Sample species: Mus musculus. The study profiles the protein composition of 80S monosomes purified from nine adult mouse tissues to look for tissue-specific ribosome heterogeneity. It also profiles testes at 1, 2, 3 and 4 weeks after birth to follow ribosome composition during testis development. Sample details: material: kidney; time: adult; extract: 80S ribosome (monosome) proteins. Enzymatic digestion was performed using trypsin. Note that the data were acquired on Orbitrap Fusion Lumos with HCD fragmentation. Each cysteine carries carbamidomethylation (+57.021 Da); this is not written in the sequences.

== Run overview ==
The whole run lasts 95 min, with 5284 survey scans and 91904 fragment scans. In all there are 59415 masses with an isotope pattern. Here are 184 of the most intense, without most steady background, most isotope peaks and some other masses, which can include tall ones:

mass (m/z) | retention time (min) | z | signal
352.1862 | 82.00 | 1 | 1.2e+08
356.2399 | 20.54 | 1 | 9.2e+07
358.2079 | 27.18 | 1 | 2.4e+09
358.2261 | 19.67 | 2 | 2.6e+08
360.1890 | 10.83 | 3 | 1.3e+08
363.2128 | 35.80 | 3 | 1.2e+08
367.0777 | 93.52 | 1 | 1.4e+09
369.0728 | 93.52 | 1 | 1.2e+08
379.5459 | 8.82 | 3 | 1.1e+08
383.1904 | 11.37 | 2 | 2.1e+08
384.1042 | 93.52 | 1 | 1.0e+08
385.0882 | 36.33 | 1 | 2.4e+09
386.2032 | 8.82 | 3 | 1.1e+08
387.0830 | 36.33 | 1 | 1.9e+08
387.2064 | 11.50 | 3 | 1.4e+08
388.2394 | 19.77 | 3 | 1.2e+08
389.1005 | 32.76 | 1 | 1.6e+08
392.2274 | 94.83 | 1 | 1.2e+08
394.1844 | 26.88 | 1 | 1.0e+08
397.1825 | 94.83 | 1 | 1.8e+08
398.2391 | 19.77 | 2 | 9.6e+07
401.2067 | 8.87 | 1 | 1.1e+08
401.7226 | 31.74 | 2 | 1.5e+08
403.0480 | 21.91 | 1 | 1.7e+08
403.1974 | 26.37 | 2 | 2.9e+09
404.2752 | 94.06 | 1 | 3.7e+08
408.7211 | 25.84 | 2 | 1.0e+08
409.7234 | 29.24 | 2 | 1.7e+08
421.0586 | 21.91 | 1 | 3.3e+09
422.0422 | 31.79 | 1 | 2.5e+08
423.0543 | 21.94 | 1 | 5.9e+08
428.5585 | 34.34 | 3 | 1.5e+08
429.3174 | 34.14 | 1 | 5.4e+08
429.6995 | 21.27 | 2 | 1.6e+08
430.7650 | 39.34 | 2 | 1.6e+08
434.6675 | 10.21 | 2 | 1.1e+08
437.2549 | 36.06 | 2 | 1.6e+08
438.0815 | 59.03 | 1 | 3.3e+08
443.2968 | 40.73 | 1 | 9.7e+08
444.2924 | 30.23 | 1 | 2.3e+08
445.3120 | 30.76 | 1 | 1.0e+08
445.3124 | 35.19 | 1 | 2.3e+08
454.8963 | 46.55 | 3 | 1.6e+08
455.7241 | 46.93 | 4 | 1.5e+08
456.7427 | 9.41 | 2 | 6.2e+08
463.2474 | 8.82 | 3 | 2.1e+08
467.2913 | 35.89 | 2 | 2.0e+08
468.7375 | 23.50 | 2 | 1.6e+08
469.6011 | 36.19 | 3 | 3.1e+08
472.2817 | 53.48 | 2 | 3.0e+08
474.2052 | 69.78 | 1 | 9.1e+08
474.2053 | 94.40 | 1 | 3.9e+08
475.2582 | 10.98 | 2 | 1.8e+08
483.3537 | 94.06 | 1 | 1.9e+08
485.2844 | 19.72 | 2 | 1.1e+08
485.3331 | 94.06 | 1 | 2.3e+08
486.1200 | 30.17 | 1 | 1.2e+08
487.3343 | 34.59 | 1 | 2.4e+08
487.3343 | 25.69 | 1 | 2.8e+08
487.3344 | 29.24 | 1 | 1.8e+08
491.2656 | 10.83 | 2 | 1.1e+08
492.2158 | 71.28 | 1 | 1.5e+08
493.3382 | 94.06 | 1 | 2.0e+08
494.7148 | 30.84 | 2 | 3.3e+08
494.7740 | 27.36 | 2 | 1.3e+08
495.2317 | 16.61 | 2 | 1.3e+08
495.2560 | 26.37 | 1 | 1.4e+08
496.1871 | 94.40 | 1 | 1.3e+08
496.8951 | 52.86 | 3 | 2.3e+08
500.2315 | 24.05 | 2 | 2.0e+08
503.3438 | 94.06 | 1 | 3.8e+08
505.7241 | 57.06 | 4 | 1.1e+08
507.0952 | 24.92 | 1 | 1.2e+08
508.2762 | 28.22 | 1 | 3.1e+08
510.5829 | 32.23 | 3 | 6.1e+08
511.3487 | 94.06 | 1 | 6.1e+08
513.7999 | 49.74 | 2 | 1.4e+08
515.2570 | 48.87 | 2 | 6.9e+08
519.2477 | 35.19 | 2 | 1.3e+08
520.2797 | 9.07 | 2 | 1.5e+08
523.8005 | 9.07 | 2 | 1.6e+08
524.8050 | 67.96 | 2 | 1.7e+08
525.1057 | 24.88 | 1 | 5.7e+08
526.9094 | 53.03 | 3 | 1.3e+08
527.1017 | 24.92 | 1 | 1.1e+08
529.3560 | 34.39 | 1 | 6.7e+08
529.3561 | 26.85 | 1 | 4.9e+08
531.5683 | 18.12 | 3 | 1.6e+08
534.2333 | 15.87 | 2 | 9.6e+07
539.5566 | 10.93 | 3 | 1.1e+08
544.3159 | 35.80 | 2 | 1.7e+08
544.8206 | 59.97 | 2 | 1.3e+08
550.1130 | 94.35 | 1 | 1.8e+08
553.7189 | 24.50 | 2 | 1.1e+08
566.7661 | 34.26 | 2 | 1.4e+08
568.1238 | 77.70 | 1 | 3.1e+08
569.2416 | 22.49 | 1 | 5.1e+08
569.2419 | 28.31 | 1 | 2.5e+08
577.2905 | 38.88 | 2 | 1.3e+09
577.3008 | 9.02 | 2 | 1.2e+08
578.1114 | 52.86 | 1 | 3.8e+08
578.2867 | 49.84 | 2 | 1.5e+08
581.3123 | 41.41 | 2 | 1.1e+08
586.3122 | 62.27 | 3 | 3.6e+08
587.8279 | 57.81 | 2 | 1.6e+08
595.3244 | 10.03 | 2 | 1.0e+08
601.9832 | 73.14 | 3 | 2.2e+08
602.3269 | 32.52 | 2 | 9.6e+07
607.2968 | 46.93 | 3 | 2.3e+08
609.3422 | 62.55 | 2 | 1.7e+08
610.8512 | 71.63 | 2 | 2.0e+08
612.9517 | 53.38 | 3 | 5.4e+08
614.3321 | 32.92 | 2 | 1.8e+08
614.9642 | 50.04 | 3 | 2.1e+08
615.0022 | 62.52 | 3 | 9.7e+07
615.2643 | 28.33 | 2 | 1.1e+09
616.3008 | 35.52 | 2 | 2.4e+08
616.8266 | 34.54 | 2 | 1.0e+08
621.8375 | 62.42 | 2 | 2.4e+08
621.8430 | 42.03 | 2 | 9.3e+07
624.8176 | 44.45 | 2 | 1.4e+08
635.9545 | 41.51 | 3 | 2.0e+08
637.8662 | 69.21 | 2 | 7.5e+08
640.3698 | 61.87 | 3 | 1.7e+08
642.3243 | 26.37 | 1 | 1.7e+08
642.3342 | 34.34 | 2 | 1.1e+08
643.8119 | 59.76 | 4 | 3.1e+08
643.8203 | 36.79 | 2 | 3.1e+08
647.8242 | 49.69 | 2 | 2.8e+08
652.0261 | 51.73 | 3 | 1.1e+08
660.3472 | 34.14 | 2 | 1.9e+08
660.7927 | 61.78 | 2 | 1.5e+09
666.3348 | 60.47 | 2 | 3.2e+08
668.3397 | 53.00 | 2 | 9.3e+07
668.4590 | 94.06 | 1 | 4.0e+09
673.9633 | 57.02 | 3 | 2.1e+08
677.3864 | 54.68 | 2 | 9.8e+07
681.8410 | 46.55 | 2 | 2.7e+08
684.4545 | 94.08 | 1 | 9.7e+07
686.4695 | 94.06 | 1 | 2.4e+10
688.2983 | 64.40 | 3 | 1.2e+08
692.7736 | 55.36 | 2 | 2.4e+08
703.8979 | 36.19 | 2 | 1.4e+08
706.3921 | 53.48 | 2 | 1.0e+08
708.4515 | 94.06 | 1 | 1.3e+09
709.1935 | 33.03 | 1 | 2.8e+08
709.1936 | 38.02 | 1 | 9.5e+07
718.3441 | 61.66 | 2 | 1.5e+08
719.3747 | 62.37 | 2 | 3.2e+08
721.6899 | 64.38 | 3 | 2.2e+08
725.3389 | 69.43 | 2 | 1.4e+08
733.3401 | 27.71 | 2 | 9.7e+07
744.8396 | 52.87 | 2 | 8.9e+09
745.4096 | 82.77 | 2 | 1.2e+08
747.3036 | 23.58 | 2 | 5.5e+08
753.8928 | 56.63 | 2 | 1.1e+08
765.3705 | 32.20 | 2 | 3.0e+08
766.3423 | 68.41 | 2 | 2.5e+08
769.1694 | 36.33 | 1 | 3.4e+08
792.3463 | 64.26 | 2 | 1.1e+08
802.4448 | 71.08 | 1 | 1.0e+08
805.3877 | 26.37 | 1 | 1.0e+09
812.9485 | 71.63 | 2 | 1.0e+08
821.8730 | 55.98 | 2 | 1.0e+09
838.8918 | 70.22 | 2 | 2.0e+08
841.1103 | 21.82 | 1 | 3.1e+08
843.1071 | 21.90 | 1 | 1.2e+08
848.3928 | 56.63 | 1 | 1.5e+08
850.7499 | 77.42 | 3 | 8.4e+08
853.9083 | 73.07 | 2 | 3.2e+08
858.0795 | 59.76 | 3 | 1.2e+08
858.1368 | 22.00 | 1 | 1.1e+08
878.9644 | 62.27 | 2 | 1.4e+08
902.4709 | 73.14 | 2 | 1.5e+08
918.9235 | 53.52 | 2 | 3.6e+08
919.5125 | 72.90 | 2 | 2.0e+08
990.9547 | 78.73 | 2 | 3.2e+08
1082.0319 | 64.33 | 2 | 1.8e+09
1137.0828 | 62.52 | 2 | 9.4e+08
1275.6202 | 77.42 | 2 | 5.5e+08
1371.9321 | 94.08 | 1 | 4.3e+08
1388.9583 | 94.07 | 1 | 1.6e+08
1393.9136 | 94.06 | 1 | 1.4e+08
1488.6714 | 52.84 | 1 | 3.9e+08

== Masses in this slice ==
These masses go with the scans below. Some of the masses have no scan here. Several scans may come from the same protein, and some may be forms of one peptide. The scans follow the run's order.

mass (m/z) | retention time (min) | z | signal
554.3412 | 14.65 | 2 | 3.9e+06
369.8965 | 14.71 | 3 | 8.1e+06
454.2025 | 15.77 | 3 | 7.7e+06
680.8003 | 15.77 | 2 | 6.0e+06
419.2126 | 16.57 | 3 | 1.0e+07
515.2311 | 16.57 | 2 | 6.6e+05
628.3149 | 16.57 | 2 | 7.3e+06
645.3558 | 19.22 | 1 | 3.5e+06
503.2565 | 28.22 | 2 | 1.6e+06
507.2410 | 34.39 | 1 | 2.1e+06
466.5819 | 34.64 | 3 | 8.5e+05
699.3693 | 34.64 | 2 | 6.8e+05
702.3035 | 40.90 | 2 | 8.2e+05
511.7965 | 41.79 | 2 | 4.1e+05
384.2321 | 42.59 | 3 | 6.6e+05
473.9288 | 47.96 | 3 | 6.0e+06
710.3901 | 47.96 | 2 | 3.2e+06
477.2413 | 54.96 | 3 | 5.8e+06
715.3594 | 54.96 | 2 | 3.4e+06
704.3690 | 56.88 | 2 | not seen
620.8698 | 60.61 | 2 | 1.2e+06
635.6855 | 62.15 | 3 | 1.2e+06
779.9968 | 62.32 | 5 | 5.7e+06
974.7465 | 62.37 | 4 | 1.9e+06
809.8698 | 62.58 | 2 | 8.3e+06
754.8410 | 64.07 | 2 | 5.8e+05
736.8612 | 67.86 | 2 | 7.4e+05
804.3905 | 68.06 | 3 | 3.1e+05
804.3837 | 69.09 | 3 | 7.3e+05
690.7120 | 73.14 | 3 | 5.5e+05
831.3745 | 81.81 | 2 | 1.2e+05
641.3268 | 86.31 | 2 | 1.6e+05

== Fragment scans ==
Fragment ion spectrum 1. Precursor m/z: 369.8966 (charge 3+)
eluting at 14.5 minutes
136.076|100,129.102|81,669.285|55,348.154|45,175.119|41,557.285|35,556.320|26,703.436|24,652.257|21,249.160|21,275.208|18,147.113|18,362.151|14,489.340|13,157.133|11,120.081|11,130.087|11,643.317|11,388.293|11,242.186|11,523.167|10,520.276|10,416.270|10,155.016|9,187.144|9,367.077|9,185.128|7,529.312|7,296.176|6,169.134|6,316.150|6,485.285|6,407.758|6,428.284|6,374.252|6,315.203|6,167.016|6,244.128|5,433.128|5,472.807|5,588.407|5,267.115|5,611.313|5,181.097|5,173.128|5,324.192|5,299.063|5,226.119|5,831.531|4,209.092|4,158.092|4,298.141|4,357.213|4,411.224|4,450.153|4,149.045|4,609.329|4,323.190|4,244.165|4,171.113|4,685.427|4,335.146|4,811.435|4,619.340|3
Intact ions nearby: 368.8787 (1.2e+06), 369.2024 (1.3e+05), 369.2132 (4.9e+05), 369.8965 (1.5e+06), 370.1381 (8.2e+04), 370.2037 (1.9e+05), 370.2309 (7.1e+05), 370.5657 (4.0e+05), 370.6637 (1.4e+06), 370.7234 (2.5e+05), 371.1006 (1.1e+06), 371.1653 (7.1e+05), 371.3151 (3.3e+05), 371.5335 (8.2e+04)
Fragment assignments:
| m/z | ion |
|---|---|
| 147.11 | y1 +K |
| 275.21 | y2 +K |
| 388.29 | y3 +L |
| 489.34 | y4 +T |
| 588.41 | y5 +V |
| 703.44 | y6 +D |
| 831.53 | y7 +K |
| 416.27 | y7(2+) |
| 472.81 | y8(2+) +L |
| 520.28 | b4 |
| 619.34 | b5 +V |
| 129.10 | y1-H2O |
| 130.09 | y1-NH3 |
| 685.43 | y6-H2O |
| 407.76 | y7-NH3(2+) |
| 249.16 | a2 |
| 298.14 | int DVT-H2O |
| 316.15 | int DVT |
| 357.21 | int LKD |
| 136.08 | imm. Y |
Interpretation: YLKDVTLKK (confident, 99%)

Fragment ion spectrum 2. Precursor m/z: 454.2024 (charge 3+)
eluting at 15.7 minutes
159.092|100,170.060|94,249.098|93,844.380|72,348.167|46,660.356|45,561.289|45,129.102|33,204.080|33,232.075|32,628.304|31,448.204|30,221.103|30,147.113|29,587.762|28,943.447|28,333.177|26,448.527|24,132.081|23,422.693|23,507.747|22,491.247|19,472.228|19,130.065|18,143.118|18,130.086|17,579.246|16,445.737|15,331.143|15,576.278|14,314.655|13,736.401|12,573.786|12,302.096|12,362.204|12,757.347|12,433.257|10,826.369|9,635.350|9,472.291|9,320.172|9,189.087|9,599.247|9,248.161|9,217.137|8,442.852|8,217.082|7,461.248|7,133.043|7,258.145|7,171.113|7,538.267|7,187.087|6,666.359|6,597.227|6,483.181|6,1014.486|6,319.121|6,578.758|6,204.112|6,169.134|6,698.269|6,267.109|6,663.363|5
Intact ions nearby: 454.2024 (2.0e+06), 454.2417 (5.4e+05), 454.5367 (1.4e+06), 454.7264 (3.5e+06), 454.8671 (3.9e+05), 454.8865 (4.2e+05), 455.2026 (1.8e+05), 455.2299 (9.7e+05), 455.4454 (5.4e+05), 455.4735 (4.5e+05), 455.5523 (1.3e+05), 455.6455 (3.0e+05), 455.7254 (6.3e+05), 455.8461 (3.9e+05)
Fragment assignments:
| m/z | ion |
|---|---|
| 147.11 | y1 +K |
| 248.16 | y2 +T |
| 362.20 | y3 +N |
| 491.25 | y4 +E |
| 628.30 | y5 +H |
| 314.66 | y5(2+) |
| 757.35 | y6 +E |
| 844.38 | y7 +S |
| 422.69 | y7(2+) |
| 943.45 | y8 +V |
| 472.23 | y8(2+) |
| 1014.49 | y9 +A |
| 507.75 | y9(2+) |
| 587.76 | y10(2+) +C |
| 129.10 | y1-H2O |
| 130.09 | y1-NH3 |
| 826.37 | y7-H2O |
| 578.76 | y10-H2O(2+) |
| 579.25 | y10-NH3(2+) |
| 319.12 | a2 |
| 448.20 | parent-H2O(3+) |
| 448.53 | parent-NH3(3+) |
| 143.12 | int AV-CO |
| 171.11 | int AV |
| 189.09 | int SE-CO |
| 204.08 | int CA-CO |
| 217.08 | int SE |
| 232.08 | int CA |
| 249.10 | int EH-H2O |
| 258.15 | int AVS |
| 267.11 | int EH |
| 331.14 | int CAV |
| 483.18 | int SEHE |
| 133.04 | imm. C(cam) |
| 159.09 | imm. W |
Interpretation: WCAVSEHENTK (confident, 99%)

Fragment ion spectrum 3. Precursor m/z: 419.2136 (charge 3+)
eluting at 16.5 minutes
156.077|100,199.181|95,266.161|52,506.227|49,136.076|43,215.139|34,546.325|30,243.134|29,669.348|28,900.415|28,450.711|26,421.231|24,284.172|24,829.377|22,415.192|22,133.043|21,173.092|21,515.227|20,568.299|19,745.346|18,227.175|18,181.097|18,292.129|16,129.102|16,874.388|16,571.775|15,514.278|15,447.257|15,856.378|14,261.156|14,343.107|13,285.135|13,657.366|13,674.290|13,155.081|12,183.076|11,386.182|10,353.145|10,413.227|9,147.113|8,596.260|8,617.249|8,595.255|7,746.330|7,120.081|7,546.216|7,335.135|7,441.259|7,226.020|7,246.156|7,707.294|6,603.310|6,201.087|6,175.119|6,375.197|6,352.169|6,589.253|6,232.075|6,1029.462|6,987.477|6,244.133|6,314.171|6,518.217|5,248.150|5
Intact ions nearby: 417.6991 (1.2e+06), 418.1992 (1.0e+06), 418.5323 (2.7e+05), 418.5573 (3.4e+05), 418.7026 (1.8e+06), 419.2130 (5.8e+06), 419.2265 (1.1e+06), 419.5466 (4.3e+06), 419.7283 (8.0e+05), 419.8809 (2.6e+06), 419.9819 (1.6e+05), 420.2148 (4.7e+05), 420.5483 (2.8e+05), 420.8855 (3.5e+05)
Fragment assignments:
| m/z | ion |
|---|---|
| 156.08 | y1 +H |
| 284.17 | y2 +K |
| 421.23 | y3 +H |
| 568.30 | y4 +F |
| 669.35 | y5 +T |
| 829.38 | y6 +C |
| 415.19 | y6(2+) |
| 900.42 | y7 +A |
| 450.71 | y7(2+) |
| 1029.46 | y8 +E |
| 571.78 | y9(2+) +L |
| 227.18 | b2 +LL |
| 266.16 | y2-H2O |
| 506.23 | y8-H2O(2+) |
| 199.18 | a2 |
| 173.09 | int EA-CO |
| 183.08 | int EA-H2O |
| 201.09 | int EA |
| 215.14 | int LE-CO |
| 232.08 | int AC |
| 243.13 | int LE |
| 285.14 | int FH |
| 314.17 | int LEA |
| 386.18 | int TFH |
| 413.23 | int FHK |
| 514.28 | int TFHK |
| 546.22 | int CTFH |
| 120.08 | imm. F |
| 133.04 | imm. C(cam) |
Interpretation: LLEACTFHKH (confident, 99%)

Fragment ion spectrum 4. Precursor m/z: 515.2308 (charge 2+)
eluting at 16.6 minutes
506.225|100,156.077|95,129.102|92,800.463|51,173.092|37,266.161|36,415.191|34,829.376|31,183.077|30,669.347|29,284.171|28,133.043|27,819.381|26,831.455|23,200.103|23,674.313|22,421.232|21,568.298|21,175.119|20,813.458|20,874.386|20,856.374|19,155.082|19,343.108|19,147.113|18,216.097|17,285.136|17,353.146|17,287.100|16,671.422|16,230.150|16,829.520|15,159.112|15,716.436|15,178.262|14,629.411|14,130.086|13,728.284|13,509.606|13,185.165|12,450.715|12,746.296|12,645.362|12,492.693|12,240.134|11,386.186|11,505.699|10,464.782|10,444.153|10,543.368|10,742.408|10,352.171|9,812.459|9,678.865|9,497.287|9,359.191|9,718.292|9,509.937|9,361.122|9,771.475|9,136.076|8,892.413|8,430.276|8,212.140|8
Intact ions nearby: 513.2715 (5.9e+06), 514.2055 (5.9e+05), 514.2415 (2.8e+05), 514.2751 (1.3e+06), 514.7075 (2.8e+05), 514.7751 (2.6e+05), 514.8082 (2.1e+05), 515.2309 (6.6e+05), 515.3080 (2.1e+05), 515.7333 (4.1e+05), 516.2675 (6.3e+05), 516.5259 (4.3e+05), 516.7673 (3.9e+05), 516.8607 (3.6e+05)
Compared with scan 3, this peptide measures about 226.17 Da lighter. The two peak together, so the shorter may have broken off the longer in the ion source. Shared peaks include scan 3's y1, y2, y3, y4, y5, y6, y6(2+) and y7(2+).
Fragment assignments:
| m/z | ion |
|---|---|
| 156.08 | y1 +H |
| 284.17 | y2 +K |
| 421.23 | y3 +H |
| 568.30 | y4 +F |
| 669.35 | y5 +T |
| 829.38 | y6 +C |
| 415.19 | y6(2+) |
| 450.72 | y7(2+) +A |
| 361.12 | b3 +EAC |
| 746.30 | b6 +TFH |
| 874.39 | b7 +K |
| 266.16 | y2-H2O |
| 183.08 | b2-H2O |
| 343.11 | b3-H2O |
| 444.15 | b4-H2O |
| 728.28 | b6-H2O |
| 856.37 | b7-H2O |
| 173.09 | a2 |
| 506.23 | parent-H2O(2+) |
| 285.14 | int FH |
| 133.04 | imm. C(cam) |
Interpretation: EACTFHKH (confident, 99%)

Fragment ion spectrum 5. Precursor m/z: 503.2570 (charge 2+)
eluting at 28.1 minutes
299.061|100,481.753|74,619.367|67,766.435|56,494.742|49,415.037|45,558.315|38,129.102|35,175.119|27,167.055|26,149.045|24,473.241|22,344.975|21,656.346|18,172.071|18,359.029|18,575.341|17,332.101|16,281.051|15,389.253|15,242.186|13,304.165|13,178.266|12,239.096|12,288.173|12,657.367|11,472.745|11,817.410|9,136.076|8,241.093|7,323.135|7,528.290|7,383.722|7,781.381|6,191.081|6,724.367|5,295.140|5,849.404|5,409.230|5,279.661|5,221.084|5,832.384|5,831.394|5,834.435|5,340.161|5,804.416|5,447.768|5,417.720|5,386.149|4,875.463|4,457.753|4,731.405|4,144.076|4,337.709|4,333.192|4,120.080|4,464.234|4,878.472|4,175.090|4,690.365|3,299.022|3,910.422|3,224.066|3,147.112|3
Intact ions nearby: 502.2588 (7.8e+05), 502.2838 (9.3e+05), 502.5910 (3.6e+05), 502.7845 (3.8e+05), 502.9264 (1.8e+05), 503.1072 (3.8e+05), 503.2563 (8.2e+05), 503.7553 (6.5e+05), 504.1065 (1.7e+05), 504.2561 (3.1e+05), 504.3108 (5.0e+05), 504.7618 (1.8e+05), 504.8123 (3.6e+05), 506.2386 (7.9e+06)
Fragment assignments:
| m/z | ion |
|---|---|
| 175.12 | y1 +R |
| 575.34 | y4 +PFR |
| 288.17 | y4(2+) |
| 337.71 | y5(2+) +V |
| 834.44 | y6 +C |
| 417.72 | y6(2+) |
| 172.07 | b1 +(+43.01)-Q |
| 332.10 | b2 +C |
| 831.39 | b6 |
| 558.32 | y4-NH3 |
| 279.66 | y4-NH3(2+) |
| 817.41 | y6-NH3 |
| 144.08 | a1 |
| 494.74 | parent-NH3(2+) |
| 120.08 | imm. F |
Interpretation: (+43.01)-QCVPFRR (probable, 90%)

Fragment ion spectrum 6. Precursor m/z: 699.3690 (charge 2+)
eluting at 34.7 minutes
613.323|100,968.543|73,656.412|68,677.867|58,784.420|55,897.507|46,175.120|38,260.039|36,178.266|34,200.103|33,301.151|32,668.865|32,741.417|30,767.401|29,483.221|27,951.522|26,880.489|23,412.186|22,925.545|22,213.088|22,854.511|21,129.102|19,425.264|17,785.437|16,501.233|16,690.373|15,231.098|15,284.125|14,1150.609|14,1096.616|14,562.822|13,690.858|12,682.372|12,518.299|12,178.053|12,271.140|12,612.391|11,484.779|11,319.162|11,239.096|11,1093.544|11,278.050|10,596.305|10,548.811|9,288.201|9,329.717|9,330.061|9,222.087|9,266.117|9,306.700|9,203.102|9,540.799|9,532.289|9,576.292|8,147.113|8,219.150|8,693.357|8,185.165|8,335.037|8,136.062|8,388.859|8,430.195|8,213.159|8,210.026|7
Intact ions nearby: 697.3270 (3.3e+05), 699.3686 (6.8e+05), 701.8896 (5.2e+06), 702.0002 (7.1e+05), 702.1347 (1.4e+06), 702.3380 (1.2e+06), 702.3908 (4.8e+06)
Fragment assignments:
| m/z | ion |
|---|---|
| 175.12 | y1 +R |
| 288.20 | y2 +I |
| 425.26 | y3 +H |
| 613.32 | y5 +GM |
| 784.42 | y6 +K(+43.01) |
| 897.51 | y7 +I |
| 968.54 | y8 +A |
| 484.78 | y8(2+) |
| 1096.62 | y9 +Q |
| 548.81 | y9(2+) |
| 231.10 | b2 +ET |
| 430.20 | b4 +AQ |
| 501.23 | b5 +A |
| 880.49 | y7-NH3 |
| 951.52 | y8-NH3 |
| 1150.61 | y10-NH3 |
| 213.09 | b2-H2O |
| 284.13 | b3-H2O |
| 412.19 | b4-H2O |
| 483.22 | b5-H2O |
| 596.31 | b6-H2O |
| 767.40 | b7-H2O |
| 203.10 | a2 |
| 690.37 | parent-H2O(2+) |
| 690.86 | parent-NH3(2+) |
| 200.10 | int AQ |
| 271.14 | int AQA |
| 301.15 | int TAQ |
Interpretation: ETAQAIK(+43.01)GMHIR (probable, 90%)

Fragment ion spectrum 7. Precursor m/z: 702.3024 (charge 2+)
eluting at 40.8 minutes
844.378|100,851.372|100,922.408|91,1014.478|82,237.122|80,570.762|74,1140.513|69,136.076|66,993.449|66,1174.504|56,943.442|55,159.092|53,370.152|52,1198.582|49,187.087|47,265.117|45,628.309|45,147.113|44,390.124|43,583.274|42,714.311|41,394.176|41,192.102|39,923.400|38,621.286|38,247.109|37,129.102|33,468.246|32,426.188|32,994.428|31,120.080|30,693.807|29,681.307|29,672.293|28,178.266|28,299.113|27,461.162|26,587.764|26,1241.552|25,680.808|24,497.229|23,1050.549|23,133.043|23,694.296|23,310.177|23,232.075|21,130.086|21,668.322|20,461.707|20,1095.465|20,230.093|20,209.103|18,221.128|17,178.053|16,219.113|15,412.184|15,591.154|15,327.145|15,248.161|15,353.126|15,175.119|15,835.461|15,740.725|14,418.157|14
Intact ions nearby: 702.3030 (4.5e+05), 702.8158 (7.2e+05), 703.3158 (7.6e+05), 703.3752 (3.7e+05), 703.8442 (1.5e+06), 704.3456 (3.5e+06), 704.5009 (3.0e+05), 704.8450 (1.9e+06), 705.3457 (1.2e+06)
Compared with scan 2, this peptide measures about 43.00 Da heavier. Recurring here: that scan's y1, y2, y5, y7, y8, y9 and y10(2+).
Fragment assignments:
| m/z | ion |
|---|---|
| 147.11 | y1 +K |
| 248.16 | y2 +T |
| 628.31 | y5 +HEN |
| 844.38 | y7 +SE |
| 943.44 | y8 +V |
| 1014.48 | y9 +A |
| 1174.50 | y10 +C |
| 587.76 | y10(2+) |
| 230.09 | b1 +(+43.01)-W |
| 390.12 | b2 +C |
| 461.16 | b3 +A |
| 129.10 | y1-H2O |
| 130.09 | y1-NH3 |
| 133.04 | imm. C(cam) |
| 159.09 | imm. W |
Interpretation: (+43.01)-WCAVSEHENTK (probable, 90%)

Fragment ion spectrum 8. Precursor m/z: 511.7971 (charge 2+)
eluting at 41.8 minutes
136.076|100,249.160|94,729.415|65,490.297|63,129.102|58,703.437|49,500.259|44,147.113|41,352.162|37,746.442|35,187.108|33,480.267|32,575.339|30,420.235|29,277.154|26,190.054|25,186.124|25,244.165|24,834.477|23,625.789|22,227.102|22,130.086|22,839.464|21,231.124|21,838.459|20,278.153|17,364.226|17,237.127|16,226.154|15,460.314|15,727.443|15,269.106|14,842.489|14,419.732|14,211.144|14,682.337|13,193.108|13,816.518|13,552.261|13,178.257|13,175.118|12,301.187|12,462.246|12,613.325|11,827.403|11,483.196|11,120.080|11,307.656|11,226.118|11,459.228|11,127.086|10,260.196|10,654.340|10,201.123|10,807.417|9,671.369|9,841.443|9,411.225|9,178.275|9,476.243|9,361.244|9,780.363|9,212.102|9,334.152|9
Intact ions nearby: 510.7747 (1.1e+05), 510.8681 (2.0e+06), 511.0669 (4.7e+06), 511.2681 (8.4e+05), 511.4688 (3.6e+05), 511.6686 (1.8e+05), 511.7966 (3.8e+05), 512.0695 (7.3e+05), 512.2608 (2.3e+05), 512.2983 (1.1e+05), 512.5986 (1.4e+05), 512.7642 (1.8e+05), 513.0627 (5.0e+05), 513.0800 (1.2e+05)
Fragment assignments:
| m/z | ion |
|---|---|
| 147.11 | y1 +K |
| 260.20 | y2 +L |
| 361.24 | y3 +T |
| 460.31 | y4 +V |
| 575.34 | y5 +D |
| 746.44 | y6 +K(+43.01) |
| 277.15 | b2 +YL |
| 129.10 | y1-H2O |
| 130.09 | y1-NH3 |
| 729.42 | y6-NH3 |
| 249.16 | a2 |
| 136.08 | imm. Y |
Interpretation: YLK(+43.01)DVTLK (likely, 80%); (+43.01)-YLKDVTLK (unlikely, 10%)

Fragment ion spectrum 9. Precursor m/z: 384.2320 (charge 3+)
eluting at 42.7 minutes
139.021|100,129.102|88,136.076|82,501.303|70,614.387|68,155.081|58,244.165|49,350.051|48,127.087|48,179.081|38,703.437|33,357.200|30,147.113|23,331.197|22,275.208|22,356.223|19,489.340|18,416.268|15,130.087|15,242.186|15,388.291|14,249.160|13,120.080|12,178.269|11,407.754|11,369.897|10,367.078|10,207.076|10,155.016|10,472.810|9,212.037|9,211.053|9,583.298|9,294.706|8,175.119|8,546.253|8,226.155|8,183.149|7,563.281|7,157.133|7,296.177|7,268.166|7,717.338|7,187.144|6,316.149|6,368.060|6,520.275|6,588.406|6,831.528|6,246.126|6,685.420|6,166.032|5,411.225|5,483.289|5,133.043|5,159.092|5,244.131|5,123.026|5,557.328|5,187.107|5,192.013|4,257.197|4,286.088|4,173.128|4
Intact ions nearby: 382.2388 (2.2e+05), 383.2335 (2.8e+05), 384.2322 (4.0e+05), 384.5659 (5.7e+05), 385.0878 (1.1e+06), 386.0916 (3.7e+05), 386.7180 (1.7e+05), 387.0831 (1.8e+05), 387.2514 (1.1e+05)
Relative to scan 1, the neutral mass is about 43.01 Da heavier. The peaks in common include scan 1's y2, y3, y4, y5, y6, y7, y7(2+) and y8(2+). Shifted by that mass: scan 1's b4 to 563.28.
Fragment assignments:
| m/z | ion |
|---|---|
| 147.11 | y1 +K |
| 275.21 | y2 +K |
| 388.29 | y3 +L |
| 489.34 | y4 +T |
| 588.41 | y5 +V |
| 294.71 | y5(2+) |
| 703.44 | y6 +D |
| 831.53 | y7 +K |
| 416.27 | y7(2+) |
| 472.81 | y8(2+) +L |
| 207.08 | b1 +(+43.01)-Y |
| 563.28 | b4 +LKD |
| 129.10 | y1-H2O |
| 130.09 | y1-NH3 |
| 257.20 | y2-H2O |
| 685.42 | y6-H2O |
| 407.75 | y7-NH3(2+) |
| 546.25 | b4-NH3 |
| 179.08 | a1 |
| 316.15 | int DVT |
| 136.08 | imm. Y |
Interpretation: (+43.01)-YLKDVTLKK (probable, 85%); another sequence or form (unlikely, 15%)

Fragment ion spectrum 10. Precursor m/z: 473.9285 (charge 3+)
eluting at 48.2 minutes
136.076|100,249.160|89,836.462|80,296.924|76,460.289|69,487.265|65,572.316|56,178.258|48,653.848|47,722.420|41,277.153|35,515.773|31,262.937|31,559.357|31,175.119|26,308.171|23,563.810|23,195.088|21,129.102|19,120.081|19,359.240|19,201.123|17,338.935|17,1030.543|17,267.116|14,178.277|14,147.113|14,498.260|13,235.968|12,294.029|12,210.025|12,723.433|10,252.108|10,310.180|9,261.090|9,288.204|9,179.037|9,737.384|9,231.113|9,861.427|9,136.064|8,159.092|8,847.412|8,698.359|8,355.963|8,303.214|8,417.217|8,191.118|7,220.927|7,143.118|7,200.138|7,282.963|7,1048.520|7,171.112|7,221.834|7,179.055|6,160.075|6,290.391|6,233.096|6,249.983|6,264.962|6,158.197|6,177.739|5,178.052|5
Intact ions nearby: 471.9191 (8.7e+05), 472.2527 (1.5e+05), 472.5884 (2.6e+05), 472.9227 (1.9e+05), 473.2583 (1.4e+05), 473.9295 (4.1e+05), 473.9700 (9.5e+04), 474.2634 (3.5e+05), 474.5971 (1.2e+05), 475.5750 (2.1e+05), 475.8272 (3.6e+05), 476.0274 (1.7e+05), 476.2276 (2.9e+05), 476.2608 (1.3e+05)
Fragment assignments:
| m/z | ion |
|---|---|
| 175.12 | y1 +R |
| 288.20 | y2 +I |
| 359.24 | y3 +A |
| 460.29 | y4 +T |
| 559.36 | y5 +V |
| 722.42 | y6 +Y |
| 836.46 | y7 +N |
| 487.27 | y8(2+) +H |
| 1030.54 | y9 +G |
| 515.77 | y9(2+) |
| 572.32 | y10(2+) +L |
| 653.85 | y11(2+) +Y |
| 277.15 | b2 +LY |
| 698.36 | b6 |
| 861.43 | b7 +Y |
| 563.81 | y10-NH3(2+) |
| 249.16 | a2 |
| 143.12 | int LG-CO |
| 171.11 | int LG |
| 195.09 | int GH |
| 201.12 | int VT |
| 252.11 | int HN |
| 308.17 | int LGH |
| 136.08 | imm. Y |
Interpretation: LYLGHNYVTAIR (confident, 99%)

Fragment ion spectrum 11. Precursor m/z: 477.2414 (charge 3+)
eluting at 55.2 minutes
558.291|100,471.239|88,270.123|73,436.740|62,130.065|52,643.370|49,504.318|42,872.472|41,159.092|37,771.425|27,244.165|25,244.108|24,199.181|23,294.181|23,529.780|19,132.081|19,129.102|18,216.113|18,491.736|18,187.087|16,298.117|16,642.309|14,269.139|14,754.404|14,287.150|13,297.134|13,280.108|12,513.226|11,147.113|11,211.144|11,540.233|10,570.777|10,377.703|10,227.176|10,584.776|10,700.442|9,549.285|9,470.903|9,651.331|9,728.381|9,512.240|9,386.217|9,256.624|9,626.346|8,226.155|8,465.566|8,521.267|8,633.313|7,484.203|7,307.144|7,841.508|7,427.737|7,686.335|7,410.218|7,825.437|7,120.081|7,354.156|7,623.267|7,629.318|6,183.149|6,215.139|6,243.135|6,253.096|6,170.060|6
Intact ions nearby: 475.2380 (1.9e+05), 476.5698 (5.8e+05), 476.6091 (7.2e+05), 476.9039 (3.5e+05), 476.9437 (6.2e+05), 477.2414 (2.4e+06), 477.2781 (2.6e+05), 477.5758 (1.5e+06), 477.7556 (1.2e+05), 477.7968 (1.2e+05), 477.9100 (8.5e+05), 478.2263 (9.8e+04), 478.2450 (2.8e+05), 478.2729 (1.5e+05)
Fragment assignments:
| m/z | ion |
|---|---|
| 147.11 | y1 +K |
| 244.17 | y2 +P |
| 643.37 | y5 +GRW |
| 771.43 | y6 +Q |
| 386.22 | y6(2+) |
| 872.47 | y7 +T |
| 436.74 | y7(2+) |
| 529.78 | y8(2+) +W |
| 558.29 | y9(2+) +G |
| 651.33 | y10(2+) +W |
| 642.31 | b10(2+) |
| 129.10 | y1-H2O |
| 226.16 | y2-H2O |
| 626.35 | y5-NH3 |
| 754.40 | y6-NH3 |
| 377.70 | y6-NH3(2+) |
| 427.74 | y7-H2O(2+) |
| 521.27 | y8-NH3(2+) |
| 549.29 | y9-H2O(2+) |
| 297.13 | b2-H2O |
| 298.12 | b2-NH3 |
| 354.16 | b3-H2O |
| 540.23 | b4-H2O |
| 491.74 | b8-H2O(2+) |
| 584.78 | b9-H2O(2+) |
| 287.15 | a2 |
| 471.24 | parent-H2O(3+) |
| 216.11 | int WG-CO |
| 244.11 | int WG |
| 159.09 | imm. W |
Interpretation: QWGWTQGRWPK (confident, 99%)
Further peaks fit a co-eluting peptide: LLEEKDPVPLFK/3 at m/z 476.61, with b2 227.18, y2 294.18, y4 504.32, y6 700.44, b6 728.38, b7 825.44

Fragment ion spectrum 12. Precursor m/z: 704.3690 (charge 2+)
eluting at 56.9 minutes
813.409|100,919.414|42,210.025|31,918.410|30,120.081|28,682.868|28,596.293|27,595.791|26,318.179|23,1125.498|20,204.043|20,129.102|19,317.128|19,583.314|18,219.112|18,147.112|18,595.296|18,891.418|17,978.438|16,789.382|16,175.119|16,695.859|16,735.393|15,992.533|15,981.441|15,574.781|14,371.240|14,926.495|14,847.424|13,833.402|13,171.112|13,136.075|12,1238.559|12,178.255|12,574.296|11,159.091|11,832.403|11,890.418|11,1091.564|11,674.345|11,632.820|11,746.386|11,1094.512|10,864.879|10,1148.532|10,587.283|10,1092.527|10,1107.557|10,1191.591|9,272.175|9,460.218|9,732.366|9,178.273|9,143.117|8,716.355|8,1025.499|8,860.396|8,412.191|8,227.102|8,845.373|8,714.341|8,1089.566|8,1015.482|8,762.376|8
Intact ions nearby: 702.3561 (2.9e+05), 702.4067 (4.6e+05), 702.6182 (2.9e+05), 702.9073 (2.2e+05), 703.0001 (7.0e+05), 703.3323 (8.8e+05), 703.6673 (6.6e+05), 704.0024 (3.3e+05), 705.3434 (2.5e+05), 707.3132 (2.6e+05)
Fragment assignments:
| m/z | ion |
|---|---|
| 147.11 | y1 +K |
| 716.36 | y7 |
| 813.41 | y8 +P |
| 926.50 | y9 +L |
| 219.11 | b2 +FA |
| 318.18 | b3 +V |
| 129.10 | y1-H2O |
| 120.08 | imm. F |
| 136.08 | imm. Y |
Interpretation: FAVYLPPQAESGK as its M+1 isotope (probable, 90%)

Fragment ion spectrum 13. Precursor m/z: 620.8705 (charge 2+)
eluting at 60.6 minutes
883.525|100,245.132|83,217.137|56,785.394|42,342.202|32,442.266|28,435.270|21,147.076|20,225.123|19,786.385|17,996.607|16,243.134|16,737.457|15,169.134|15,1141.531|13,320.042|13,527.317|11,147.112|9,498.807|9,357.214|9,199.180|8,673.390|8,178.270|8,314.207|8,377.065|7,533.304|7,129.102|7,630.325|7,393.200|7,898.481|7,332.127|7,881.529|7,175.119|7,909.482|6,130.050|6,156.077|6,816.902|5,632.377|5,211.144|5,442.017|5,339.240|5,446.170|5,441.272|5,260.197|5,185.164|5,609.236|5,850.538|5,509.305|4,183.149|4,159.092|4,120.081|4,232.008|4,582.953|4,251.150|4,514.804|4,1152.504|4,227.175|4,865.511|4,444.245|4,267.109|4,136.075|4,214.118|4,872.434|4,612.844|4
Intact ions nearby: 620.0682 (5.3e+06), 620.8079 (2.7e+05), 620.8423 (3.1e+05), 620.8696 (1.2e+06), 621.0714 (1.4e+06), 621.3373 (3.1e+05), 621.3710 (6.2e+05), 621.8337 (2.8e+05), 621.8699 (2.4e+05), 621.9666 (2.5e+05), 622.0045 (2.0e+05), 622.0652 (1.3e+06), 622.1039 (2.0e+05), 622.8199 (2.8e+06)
Fragment assignments:
| m/z | ion |
|---|---|
| 147.08 | y1 +Q |
| 357.21 | y3 +PL |
| 444.25 | y4 +S |
| 673.39 | y6 +KT |
| 883.53 | y8 +PL |
| 442.27 | y8(2+) |
| 996.61 | y9 +I |
| 498.81 | y9(2+) |
| 245.13 | b2 +IM |
| 130.05 | y1-NH3 |
| 243.13 | y2-NH3 |
| 865.51 | y8-H2O |
| 217.14 | a2 |
| 183.15 | int IP-CO |
| 211.14 | int IP |
| 339.24 | int PLK |
| 527.32 | int PLKTS |
Interpretation: IMIPLKTSPLQ (likely, 80%); another sequence or form (unlikely, 20%)

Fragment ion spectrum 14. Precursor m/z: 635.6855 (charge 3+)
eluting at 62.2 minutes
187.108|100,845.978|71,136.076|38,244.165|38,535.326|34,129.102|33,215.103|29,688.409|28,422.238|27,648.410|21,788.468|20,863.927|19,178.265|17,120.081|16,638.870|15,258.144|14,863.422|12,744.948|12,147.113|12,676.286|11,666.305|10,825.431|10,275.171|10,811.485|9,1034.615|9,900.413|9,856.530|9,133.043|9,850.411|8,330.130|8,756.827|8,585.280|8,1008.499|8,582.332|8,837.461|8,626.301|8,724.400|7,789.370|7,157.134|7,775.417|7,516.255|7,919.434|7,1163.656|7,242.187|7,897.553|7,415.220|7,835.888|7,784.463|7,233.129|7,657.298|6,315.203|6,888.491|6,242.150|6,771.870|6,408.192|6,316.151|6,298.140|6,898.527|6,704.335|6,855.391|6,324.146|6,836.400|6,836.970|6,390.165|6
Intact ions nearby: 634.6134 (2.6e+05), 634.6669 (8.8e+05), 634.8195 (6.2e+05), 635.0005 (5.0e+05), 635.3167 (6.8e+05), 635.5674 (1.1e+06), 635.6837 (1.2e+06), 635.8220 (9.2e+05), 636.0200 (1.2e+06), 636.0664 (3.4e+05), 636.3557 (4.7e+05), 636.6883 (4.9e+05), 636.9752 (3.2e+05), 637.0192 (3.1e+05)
Fragment assignments:
| m/z | ion |
|---|---|
| 147.11 | y1 +K |
| 244.17 | y2 +P |
| 315.20 | y3 +A |
| 784.46 | y7 |
| 897.55 | y8 +I |
| 1034.62 | y9 +H |
| 1163.66 | y10 +E |
| 582.33 | y10(2+) |
| 638.87 | y11(2+) +I |
| 688.41 | y12(2+) +V |
| 744.95 | y13(2+) +L |
| 788.47 | y14(2+) +S |
| 845.98 | y15(2+) +D |
| 215.10 | b2 +DV |
| 330.13 | b3 +D |
| 1008.50 | b9 |
| 129.10 | y1-H2O |
| 836.97 | y15-H2O(2+) |
| 837.46 | y15-NH3(2+) |
| 187.11 | a2 |
| 242.15 | int IQ |
| 298.14 | int DSL-H2O |
| 316.15 | int DSL |
| 415.22 | int VDSL |
Interpretation: DVDSLVIEHIQVNKAPK (confident, 99%)

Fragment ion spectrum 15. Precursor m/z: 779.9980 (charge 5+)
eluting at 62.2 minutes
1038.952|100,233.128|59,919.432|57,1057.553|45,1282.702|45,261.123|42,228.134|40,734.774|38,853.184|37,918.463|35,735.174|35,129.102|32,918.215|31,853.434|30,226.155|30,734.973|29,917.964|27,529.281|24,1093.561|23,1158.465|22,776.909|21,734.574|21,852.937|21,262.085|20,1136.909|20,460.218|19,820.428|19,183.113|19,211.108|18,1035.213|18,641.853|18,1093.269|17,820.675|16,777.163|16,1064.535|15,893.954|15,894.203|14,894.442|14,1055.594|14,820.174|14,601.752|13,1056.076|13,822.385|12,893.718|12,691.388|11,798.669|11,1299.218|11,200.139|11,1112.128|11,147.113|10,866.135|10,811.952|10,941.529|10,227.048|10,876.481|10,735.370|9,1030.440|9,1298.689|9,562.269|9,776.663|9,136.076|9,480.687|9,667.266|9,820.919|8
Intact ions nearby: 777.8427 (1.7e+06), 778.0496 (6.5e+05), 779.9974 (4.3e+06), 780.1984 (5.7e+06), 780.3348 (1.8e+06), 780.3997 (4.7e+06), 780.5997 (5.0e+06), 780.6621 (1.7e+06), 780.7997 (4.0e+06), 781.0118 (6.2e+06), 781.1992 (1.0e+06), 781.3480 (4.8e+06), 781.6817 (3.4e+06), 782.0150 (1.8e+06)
Fragment assignments:
| m/z | ion |
|---|---|
| 147.11 | y1 +K |
| 1057.55 | y9 |
| 529.28 | y9(2+) |
| 1282.70 | y11 +PK |
| 641.85 | y11(2+) |
| 691.39 | y12(2+) +V |
| 811.95 | y14(2+) +QI |
| 876.48 | y15(2+) +E |
| 1298.69 | y22(2+) |
| 866.14 | y22(3+) |
| 1035.21 | y26(3+) |
| 1136.91 | y29(3+) +MSS |
| 734.57 | y31(5+) +PY |
| 228.13 | b2 +IN |
| 129.10 | y1-H2O |
| 211.11 | b2-NH3 |
| 200.14 | a2 |
| 136.08 | imm. Y |
| 734.77 | y31(5+) iso1 |
| 734.97 | y31(5+) iso2 |
| 735.17 | y31(5+) iso3 |
Interpretation: INPYMSSPCHIEMILTEKEQIVPKPEEEVAQKK (probable, 90%)

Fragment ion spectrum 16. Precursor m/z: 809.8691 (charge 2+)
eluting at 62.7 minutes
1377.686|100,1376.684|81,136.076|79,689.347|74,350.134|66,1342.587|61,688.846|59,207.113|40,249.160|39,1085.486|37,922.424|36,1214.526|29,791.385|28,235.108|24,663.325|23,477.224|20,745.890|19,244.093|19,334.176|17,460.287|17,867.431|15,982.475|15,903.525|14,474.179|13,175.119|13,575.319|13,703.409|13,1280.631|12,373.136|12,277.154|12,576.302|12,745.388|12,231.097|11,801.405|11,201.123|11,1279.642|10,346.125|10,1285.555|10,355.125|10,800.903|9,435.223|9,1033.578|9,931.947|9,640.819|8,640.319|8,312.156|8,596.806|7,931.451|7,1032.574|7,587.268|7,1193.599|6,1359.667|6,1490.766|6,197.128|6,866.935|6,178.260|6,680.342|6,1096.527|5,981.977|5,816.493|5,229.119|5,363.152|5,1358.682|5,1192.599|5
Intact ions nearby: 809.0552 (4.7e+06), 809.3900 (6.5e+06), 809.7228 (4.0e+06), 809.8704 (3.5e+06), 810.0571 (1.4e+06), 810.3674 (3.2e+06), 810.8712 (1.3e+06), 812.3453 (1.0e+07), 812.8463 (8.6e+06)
Fragment assignments:
| m/z | ion |
|---|---|
| 175.12 | y1 +R |
| 477.22 | y4 +GNM |
| 663.33 | y6 +SV |
| 791.39 | y7 +Q |
| 922.42 | y8 +M |
| 1085.49 | y9 +Y |
| 1214.53 | y10 +E |
| 1285.56 | y11 +A |
| 1342.59 | y12 +G |
| 277.15 | b2 +YL |
| 334.18 | b3 +G |
| 249.16 | a2 |
| 136.08 | imm. Y |
Interpretation: YLGAEYMQSVGNMR (confident, 99%)
Further peaks fit a co-eluting peptide: YADLTEDQLPSCESLKDTIAR/3 at m/z 809.05, with b2 235.11, b3 350.13, y4 460.29, y6 703.41, y7 816.49, y8 903.53, y9 1032.57, y10 1192.60, y12 1376.68

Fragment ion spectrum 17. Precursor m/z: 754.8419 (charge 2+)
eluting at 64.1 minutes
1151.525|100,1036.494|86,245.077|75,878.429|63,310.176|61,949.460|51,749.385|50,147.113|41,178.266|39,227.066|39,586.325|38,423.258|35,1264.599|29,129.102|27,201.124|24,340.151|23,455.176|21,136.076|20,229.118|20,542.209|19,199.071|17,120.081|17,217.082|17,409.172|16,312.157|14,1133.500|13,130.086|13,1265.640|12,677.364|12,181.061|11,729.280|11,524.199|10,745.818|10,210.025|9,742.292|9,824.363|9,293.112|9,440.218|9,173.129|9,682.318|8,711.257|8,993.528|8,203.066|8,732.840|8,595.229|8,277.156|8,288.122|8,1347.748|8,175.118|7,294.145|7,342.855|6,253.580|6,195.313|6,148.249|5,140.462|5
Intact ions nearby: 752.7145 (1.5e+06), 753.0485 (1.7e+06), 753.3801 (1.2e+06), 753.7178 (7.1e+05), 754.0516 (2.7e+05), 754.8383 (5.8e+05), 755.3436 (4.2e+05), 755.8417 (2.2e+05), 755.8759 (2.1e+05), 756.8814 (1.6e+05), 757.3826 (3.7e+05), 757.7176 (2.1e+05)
Fragment assignments:
| m/z | ion |
|---|---|
| 147.11 | y1 +K |
| 310.18 | y2 +Y |
| 423.26 | y3 +L |
| 586.33 | y4 +Y |
| 749.39 | y5 +Y |
| 878.43 | y6 +E |
| 949.46 | y7 +A |
| 1036.49 | y8 +S |
| 1151.53 | y9 +D |
| 1264.60 | y10 +L |
| 245.08 | b2 +ED |
| 129.10 | y1-H2O |
| 130.09 | y1-NH3 |
| 1133.50 | y9-H2O |
| 227.07 | b2-H2O |
| 340.15 | b3-H2O |
| 455.18 | b4-H2O |
| 542.21 | b5-H2O |
| 742.29 | b7-H2O |
| 217.08 | a2 |
| 201.12 | int DL-CO |
| 203.07 | int DS |
| 229.12 | int DL |
| 277.16 | int YL |
| 293.11 | int EY |
| 440.22 | int YYL |
| 136.08 | imm. Y |
Interpretation: EDLDSAEYYLYK (confident, 99%)

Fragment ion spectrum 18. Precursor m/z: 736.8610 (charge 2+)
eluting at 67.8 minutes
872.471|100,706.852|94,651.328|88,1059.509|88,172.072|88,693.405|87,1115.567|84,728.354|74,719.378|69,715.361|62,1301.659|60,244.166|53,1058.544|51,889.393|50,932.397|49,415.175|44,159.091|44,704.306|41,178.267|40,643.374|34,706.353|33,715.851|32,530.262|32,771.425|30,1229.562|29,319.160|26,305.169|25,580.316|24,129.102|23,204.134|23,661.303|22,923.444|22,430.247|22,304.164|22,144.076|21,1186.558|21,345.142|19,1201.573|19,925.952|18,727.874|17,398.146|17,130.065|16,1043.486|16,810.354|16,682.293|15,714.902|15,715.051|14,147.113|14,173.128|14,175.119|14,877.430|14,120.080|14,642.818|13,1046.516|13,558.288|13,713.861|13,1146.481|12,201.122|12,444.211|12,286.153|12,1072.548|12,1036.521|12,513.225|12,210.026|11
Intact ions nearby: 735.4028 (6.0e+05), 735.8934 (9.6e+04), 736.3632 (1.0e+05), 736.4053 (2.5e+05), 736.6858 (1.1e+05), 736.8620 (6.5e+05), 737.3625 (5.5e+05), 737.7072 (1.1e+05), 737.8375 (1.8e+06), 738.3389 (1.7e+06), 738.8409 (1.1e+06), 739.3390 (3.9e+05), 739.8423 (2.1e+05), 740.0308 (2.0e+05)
Against scan 11, the neutral mass is about 43.01 Da heavier. Recurring here: that scan's y1, y2, y5, y6, y7, y9(2+) and y10(2+).
Fragment assignments:
| m/z | ion |
|---|---|
| 147.11 | y1 +K |
| 244.17 | y2 +P |
| 430.25 | y3 +W |
| 643.37 | y5 +GR |
| 771.43 | y6 +Q |
| 872.47 | y7 +T |
| 1058.54 | y8 +W |
| 1115.57 | y9 +G |
| 558.29 | y9(2+) |
| 1301.66 | y10 +W |
| 651.33 | y10(2+) |
| 172.07 | b1 +(+43.01)-Q |
| 415.18 | b3 +WG |
| 1043.49 | b8 |
| 1229.56 | b9 +W |
| 129.10 | y1-H2O |
| 642.82 | y10-NH3(2+) |
| 398.15 | b3-NH3 |
| 144.08 | a1 |
| 728.35 | parent-NH3(2+) |
| 159.09 | imm. W |
Interpretation: (+43.01)-QWGWTQGRWPK (probable, 90%)

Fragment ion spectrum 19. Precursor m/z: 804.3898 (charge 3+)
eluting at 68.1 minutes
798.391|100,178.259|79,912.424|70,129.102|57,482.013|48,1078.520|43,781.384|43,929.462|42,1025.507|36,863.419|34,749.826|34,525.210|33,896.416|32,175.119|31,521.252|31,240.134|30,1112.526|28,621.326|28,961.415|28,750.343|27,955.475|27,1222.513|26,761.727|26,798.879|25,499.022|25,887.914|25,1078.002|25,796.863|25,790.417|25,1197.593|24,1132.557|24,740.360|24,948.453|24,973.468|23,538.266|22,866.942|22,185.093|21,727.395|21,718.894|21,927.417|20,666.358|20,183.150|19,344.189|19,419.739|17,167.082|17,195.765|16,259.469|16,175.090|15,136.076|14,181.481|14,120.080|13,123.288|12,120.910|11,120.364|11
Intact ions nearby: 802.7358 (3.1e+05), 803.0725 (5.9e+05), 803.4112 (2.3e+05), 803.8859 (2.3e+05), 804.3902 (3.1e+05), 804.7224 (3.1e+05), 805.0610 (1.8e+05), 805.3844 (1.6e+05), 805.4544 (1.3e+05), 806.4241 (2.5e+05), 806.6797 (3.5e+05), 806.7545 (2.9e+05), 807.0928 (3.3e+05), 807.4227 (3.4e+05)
Fragment assignments:
| m/z | ion |
|---|---|
| 175.12 | y1 +R |
| 538.27 | y4 +AYE |
| 666.36 | y5 +K |
| 781.38 | y6 +D |
| 912.42 | y7 +M |
| 1025.51 | y8 +L |
| 866.94 | y15(2+) |
| 1132.56 | y19-H2O(2+) |
| 240.13 | b2-H2O |
| 185.09 | b3-H2O(2+) |
| 798.39 | parent-H2O(3+) |
| 136.08 | imm. Y |
Interpretation: EKEEYHLADLASLMDKAYER (probable, 90%)

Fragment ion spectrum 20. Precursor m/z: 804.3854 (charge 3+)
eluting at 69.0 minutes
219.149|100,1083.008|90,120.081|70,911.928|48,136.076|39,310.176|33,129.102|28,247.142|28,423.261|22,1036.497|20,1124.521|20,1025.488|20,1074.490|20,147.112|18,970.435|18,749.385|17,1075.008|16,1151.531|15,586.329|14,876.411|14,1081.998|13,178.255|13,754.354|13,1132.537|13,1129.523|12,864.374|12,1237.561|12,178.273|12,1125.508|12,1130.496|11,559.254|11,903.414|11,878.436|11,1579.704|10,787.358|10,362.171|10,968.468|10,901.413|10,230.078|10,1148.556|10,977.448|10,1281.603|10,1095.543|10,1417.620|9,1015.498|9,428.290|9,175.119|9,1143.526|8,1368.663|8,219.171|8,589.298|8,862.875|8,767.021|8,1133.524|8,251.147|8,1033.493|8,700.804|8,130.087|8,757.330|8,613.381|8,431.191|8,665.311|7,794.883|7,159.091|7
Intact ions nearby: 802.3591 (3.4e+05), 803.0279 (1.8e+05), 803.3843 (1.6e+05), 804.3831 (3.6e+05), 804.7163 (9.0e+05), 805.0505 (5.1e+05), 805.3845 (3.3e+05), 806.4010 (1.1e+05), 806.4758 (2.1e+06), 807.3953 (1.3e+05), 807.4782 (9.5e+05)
Relative to scan 17, this peptide measures about 902.47 Da heavier. Shared peaks include scan 17's y1, y2, y3, y4, y5, y6, y8 and y9.
Fragment assignments:
| m/z | ion |
|---|---|
| 147.11 | y1 +K |
| 310.18 | y2 +Y |
| 423.26 | y3 +L |
| 586.33 | y4 +Y |
| 749.39 | y5 +Y |
| 878.44 | y6 +E |
| 1036.50 | y8 +SA |
| 1151.53 | y9 +D |
| 876.41 | y14(2+) |
| 911.93 | y15(2+) +A |
| 968.47 | y16(2+) +I |
| 1025.49 | y17(2+) +N |
| 1083.01 | y18(2+) +D |
| 1132.54 | y19(2+) +V |
| 247.14 | b2 +FV |
| 362.17 | b3 +D |
| 589.30 | b5 +NI |
| 129.10 | y1-H2O |
| 130.09 | y1-NH3 |
| 1133.52 | y9-H2O |
| 903.41 | y15-NH3(2+) |
| 1074.49 | y18-NH3(2+) |
| 1129.52 | b10-H2O |
| 219.15 | a2 |
| 230.08 | int DN |
| 120.08 | imm. F |
| 136.08 | imm. Y |
Interpretation: FVDNIASREDLDSAEYYLYK (confident, 99%)

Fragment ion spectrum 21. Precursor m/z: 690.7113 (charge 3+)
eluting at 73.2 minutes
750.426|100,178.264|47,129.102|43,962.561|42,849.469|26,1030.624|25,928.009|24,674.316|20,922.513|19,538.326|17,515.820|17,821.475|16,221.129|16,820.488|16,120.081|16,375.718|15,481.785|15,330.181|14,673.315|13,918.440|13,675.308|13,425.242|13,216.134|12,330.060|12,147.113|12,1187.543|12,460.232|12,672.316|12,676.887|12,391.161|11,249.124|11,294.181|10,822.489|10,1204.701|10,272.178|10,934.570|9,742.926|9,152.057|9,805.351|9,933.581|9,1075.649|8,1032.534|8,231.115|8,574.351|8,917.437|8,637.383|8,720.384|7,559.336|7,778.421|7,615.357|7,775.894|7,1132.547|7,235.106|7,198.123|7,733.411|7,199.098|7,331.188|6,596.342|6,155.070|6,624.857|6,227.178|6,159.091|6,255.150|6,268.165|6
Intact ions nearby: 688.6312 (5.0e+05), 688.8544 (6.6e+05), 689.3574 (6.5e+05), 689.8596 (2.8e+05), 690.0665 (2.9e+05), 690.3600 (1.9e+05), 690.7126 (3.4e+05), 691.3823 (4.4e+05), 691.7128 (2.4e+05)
Fragment assignments:
| m/z | ion |
|---|---|
| 147.11 | y1 +K |
| 294.18 | y2 +F |
| 820.49 | y7 |
| 933.58 | y8 +L |
| 1030.62 | y9 +P |
| 515.82 | y9(2+) |
| 559.34 | y10(2+) +S |
| 1204.70 | y11 +S |
| 928.01 | y16(2+) |
| 216.13 | b2 +SK |
| 775.89 | b14(2+) |
| 129.10 | y1-H2O |
| 198.12 | b2-H2O |
| 120.08 | imm. F |
Interpretation: SKDFQLFSSPLGKDLLFK (confident, 99%)

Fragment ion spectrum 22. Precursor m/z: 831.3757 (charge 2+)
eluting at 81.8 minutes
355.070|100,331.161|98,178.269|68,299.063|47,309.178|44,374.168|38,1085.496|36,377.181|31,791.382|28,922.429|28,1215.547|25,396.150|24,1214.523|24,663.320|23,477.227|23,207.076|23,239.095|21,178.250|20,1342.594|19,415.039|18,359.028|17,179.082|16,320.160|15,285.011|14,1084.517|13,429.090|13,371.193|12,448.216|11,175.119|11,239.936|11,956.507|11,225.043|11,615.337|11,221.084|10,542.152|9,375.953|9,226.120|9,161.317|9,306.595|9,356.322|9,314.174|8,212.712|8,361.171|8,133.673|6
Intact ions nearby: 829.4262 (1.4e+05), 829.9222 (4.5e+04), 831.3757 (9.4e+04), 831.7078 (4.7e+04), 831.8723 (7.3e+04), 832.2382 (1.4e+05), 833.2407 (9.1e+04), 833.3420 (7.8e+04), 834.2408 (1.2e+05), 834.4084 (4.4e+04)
Relative to scan 16, the neutral mass is about 43.01 Da heavier. Shared peaks include scan 16's y1, y4, y6, y7, y8, y9, y10 and y12. Shifted by that mass: scan 16's b2 to 320.16, b3 to 377.18.
Fragment assignments:
| m/z | ion |
|---|---|
| 175.12 | y1 +R |
| 477.23 | y4 +GNM |
| 663.32 | y6 +SV |
| 791.38 | y7 +Q |
| 922.43 | y8 +M |
| 1085.50 | y9 +Y |
| 1214.52 | y10 +E |
| 1342.59 | y12 +GA |
| 207.08 | b1 +(+43.01)-Y |
| 320.16 | b2 +L |
| 377.18 | b3 +G |
| 448.22 | b4 +A |
| 179.08 | a1 |
| 371.19 | int LGAE |
Interpretation: (+43.01)-YLGAEYMQSVGNMR (probable, 85%); another sequence or form (unlikely, 15%)

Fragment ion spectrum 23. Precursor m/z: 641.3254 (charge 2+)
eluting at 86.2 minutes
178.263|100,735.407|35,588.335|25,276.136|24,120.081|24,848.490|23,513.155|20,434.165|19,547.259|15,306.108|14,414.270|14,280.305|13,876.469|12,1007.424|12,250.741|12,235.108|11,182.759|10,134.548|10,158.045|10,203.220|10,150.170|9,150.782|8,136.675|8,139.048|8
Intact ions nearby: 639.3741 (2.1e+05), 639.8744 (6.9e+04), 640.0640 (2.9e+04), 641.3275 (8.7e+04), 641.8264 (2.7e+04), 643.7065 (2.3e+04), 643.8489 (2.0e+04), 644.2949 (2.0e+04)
Fragment assignments:
| m/z | ion |
|---|---|
| 414.27 | y4 |
| 588.34 | y6 +SS |
| 735.41 | y7 +F |
| 848.49 | y8 +L |
| 306.11 | b2 +(+43.01)-DF |
| 434.17 | b3 +Q |
| 547.26 | b4 +L |
| 120.08 | imm. F |
Interpretation: (+43.01)-DFQLFSSPLGK (probable, 85%); another sequence or form (unlikely, 15%)

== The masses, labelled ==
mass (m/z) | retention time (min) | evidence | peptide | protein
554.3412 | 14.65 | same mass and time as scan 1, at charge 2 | YLKDVTLKK | Rpl17
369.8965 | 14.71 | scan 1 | YLKDVTLKK | Rpl17
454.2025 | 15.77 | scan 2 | WCAVSEHENTK | Tf
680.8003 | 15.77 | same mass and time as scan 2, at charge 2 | WCAVSEHENTK | Tf
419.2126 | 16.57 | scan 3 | LLEACTFHKH | Tf
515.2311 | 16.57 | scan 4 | EACTFHKH | Tf
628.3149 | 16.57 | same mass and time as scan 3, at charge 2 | LLEACTFHKH | Tf
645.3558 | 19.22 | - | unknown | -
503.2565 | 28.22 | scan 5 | (+43.01)-QCVPFRR | Rpl17
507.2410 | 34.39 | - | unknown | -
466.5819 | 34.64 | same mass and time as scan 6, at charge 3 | ETAQAIK(+43.01)GMHIR | Rpl17
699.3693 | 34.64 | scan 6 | ETAQAIK(+43.01)GMHIR | Rpl17
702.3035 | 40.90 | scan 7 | (+43.01)-WCAVSEHENTK | Tf
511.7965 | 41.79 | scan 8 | YLK(+43.01)DVTLK (site uncertain) | Rpl17
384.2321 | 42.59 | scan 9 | (+43.01)-YLKDVTLKK | Rpl17
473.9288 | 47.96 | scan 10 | LYLGHNYVTAIR | Tf
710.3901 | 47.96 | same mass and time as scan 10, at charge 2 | LYLGHNYVTAIR | Tf
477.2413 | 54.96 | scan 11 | QWGWTQGRWPK | Rpl17
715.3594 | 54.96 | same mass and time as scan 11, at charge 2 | QWGWTQGRWPK | Rpl17
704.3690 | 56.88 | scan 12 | FAVYLPPQAESGK as its M+1 isotope | Esd
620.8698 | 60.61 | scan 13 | IMIPLKTSPLQ (uncertain) | Nipsnap2, if the peptide is right
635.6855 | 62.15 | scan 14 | DVDSLVIEHIQVNKAPK | Rpl17
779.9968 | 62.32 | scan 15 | INPYMSSPCHIEMILTEKEQIVPKPEEEVAQKK | Rpl17
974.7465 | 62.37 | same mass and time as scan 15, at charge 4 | INPYMSSPCHIEMILTEKEQIVPKPEEEVAQKK | Rpl17
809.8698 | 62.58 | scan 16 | YLGAEYMQSVGNMR | Tf
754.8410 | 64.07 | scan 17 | EDLDSAEYYLYK | Mrps27
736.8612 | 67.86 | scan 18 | (+43.01)-QWGWTQGRWPK | Rpl17
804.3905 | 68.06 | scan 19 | EKEEYHLADLASLMDKAYER | Mrps27
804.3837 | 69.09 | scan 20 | FVDNIASREDLDSAEYYLYK | Mrps27
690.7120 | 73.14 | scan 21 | SKDFQLFSSPLGKDLLFK | Tf
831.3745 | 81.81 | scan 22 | (+43.01)-YLGAEYMQSVGNMR | Tf
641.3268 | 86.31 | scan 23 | (+43.01)-DFQLFSSPLGK | Tf

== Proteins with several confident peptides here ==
- Scans 1, 5, 6, 8, 9, 11, 14, 15 and 18: 7 peptides of Large ribosomal subunit protein uL22 (Rpl17, Q9CPR4). These scans cover residues 31-42, 47-62, 75-85, 108-124 and 136-168 of its 184 residues.
- Scans 2, 3, 4, 7, 10, 16, 21, 22 and 23: 7 peptides of Serotransferrin (Tf, Q921I1). These scans cover residues 27-37, 298-315, 332-343, 668-681 and 688-697 of its 697 residues.
- Scans 17, 19 and 20: 3 peptides of Small ribosomal subunit protein mS27 (Mrps27, Q8BK72). These scans cover residues 44-63 and 75-94 of its 415 residues.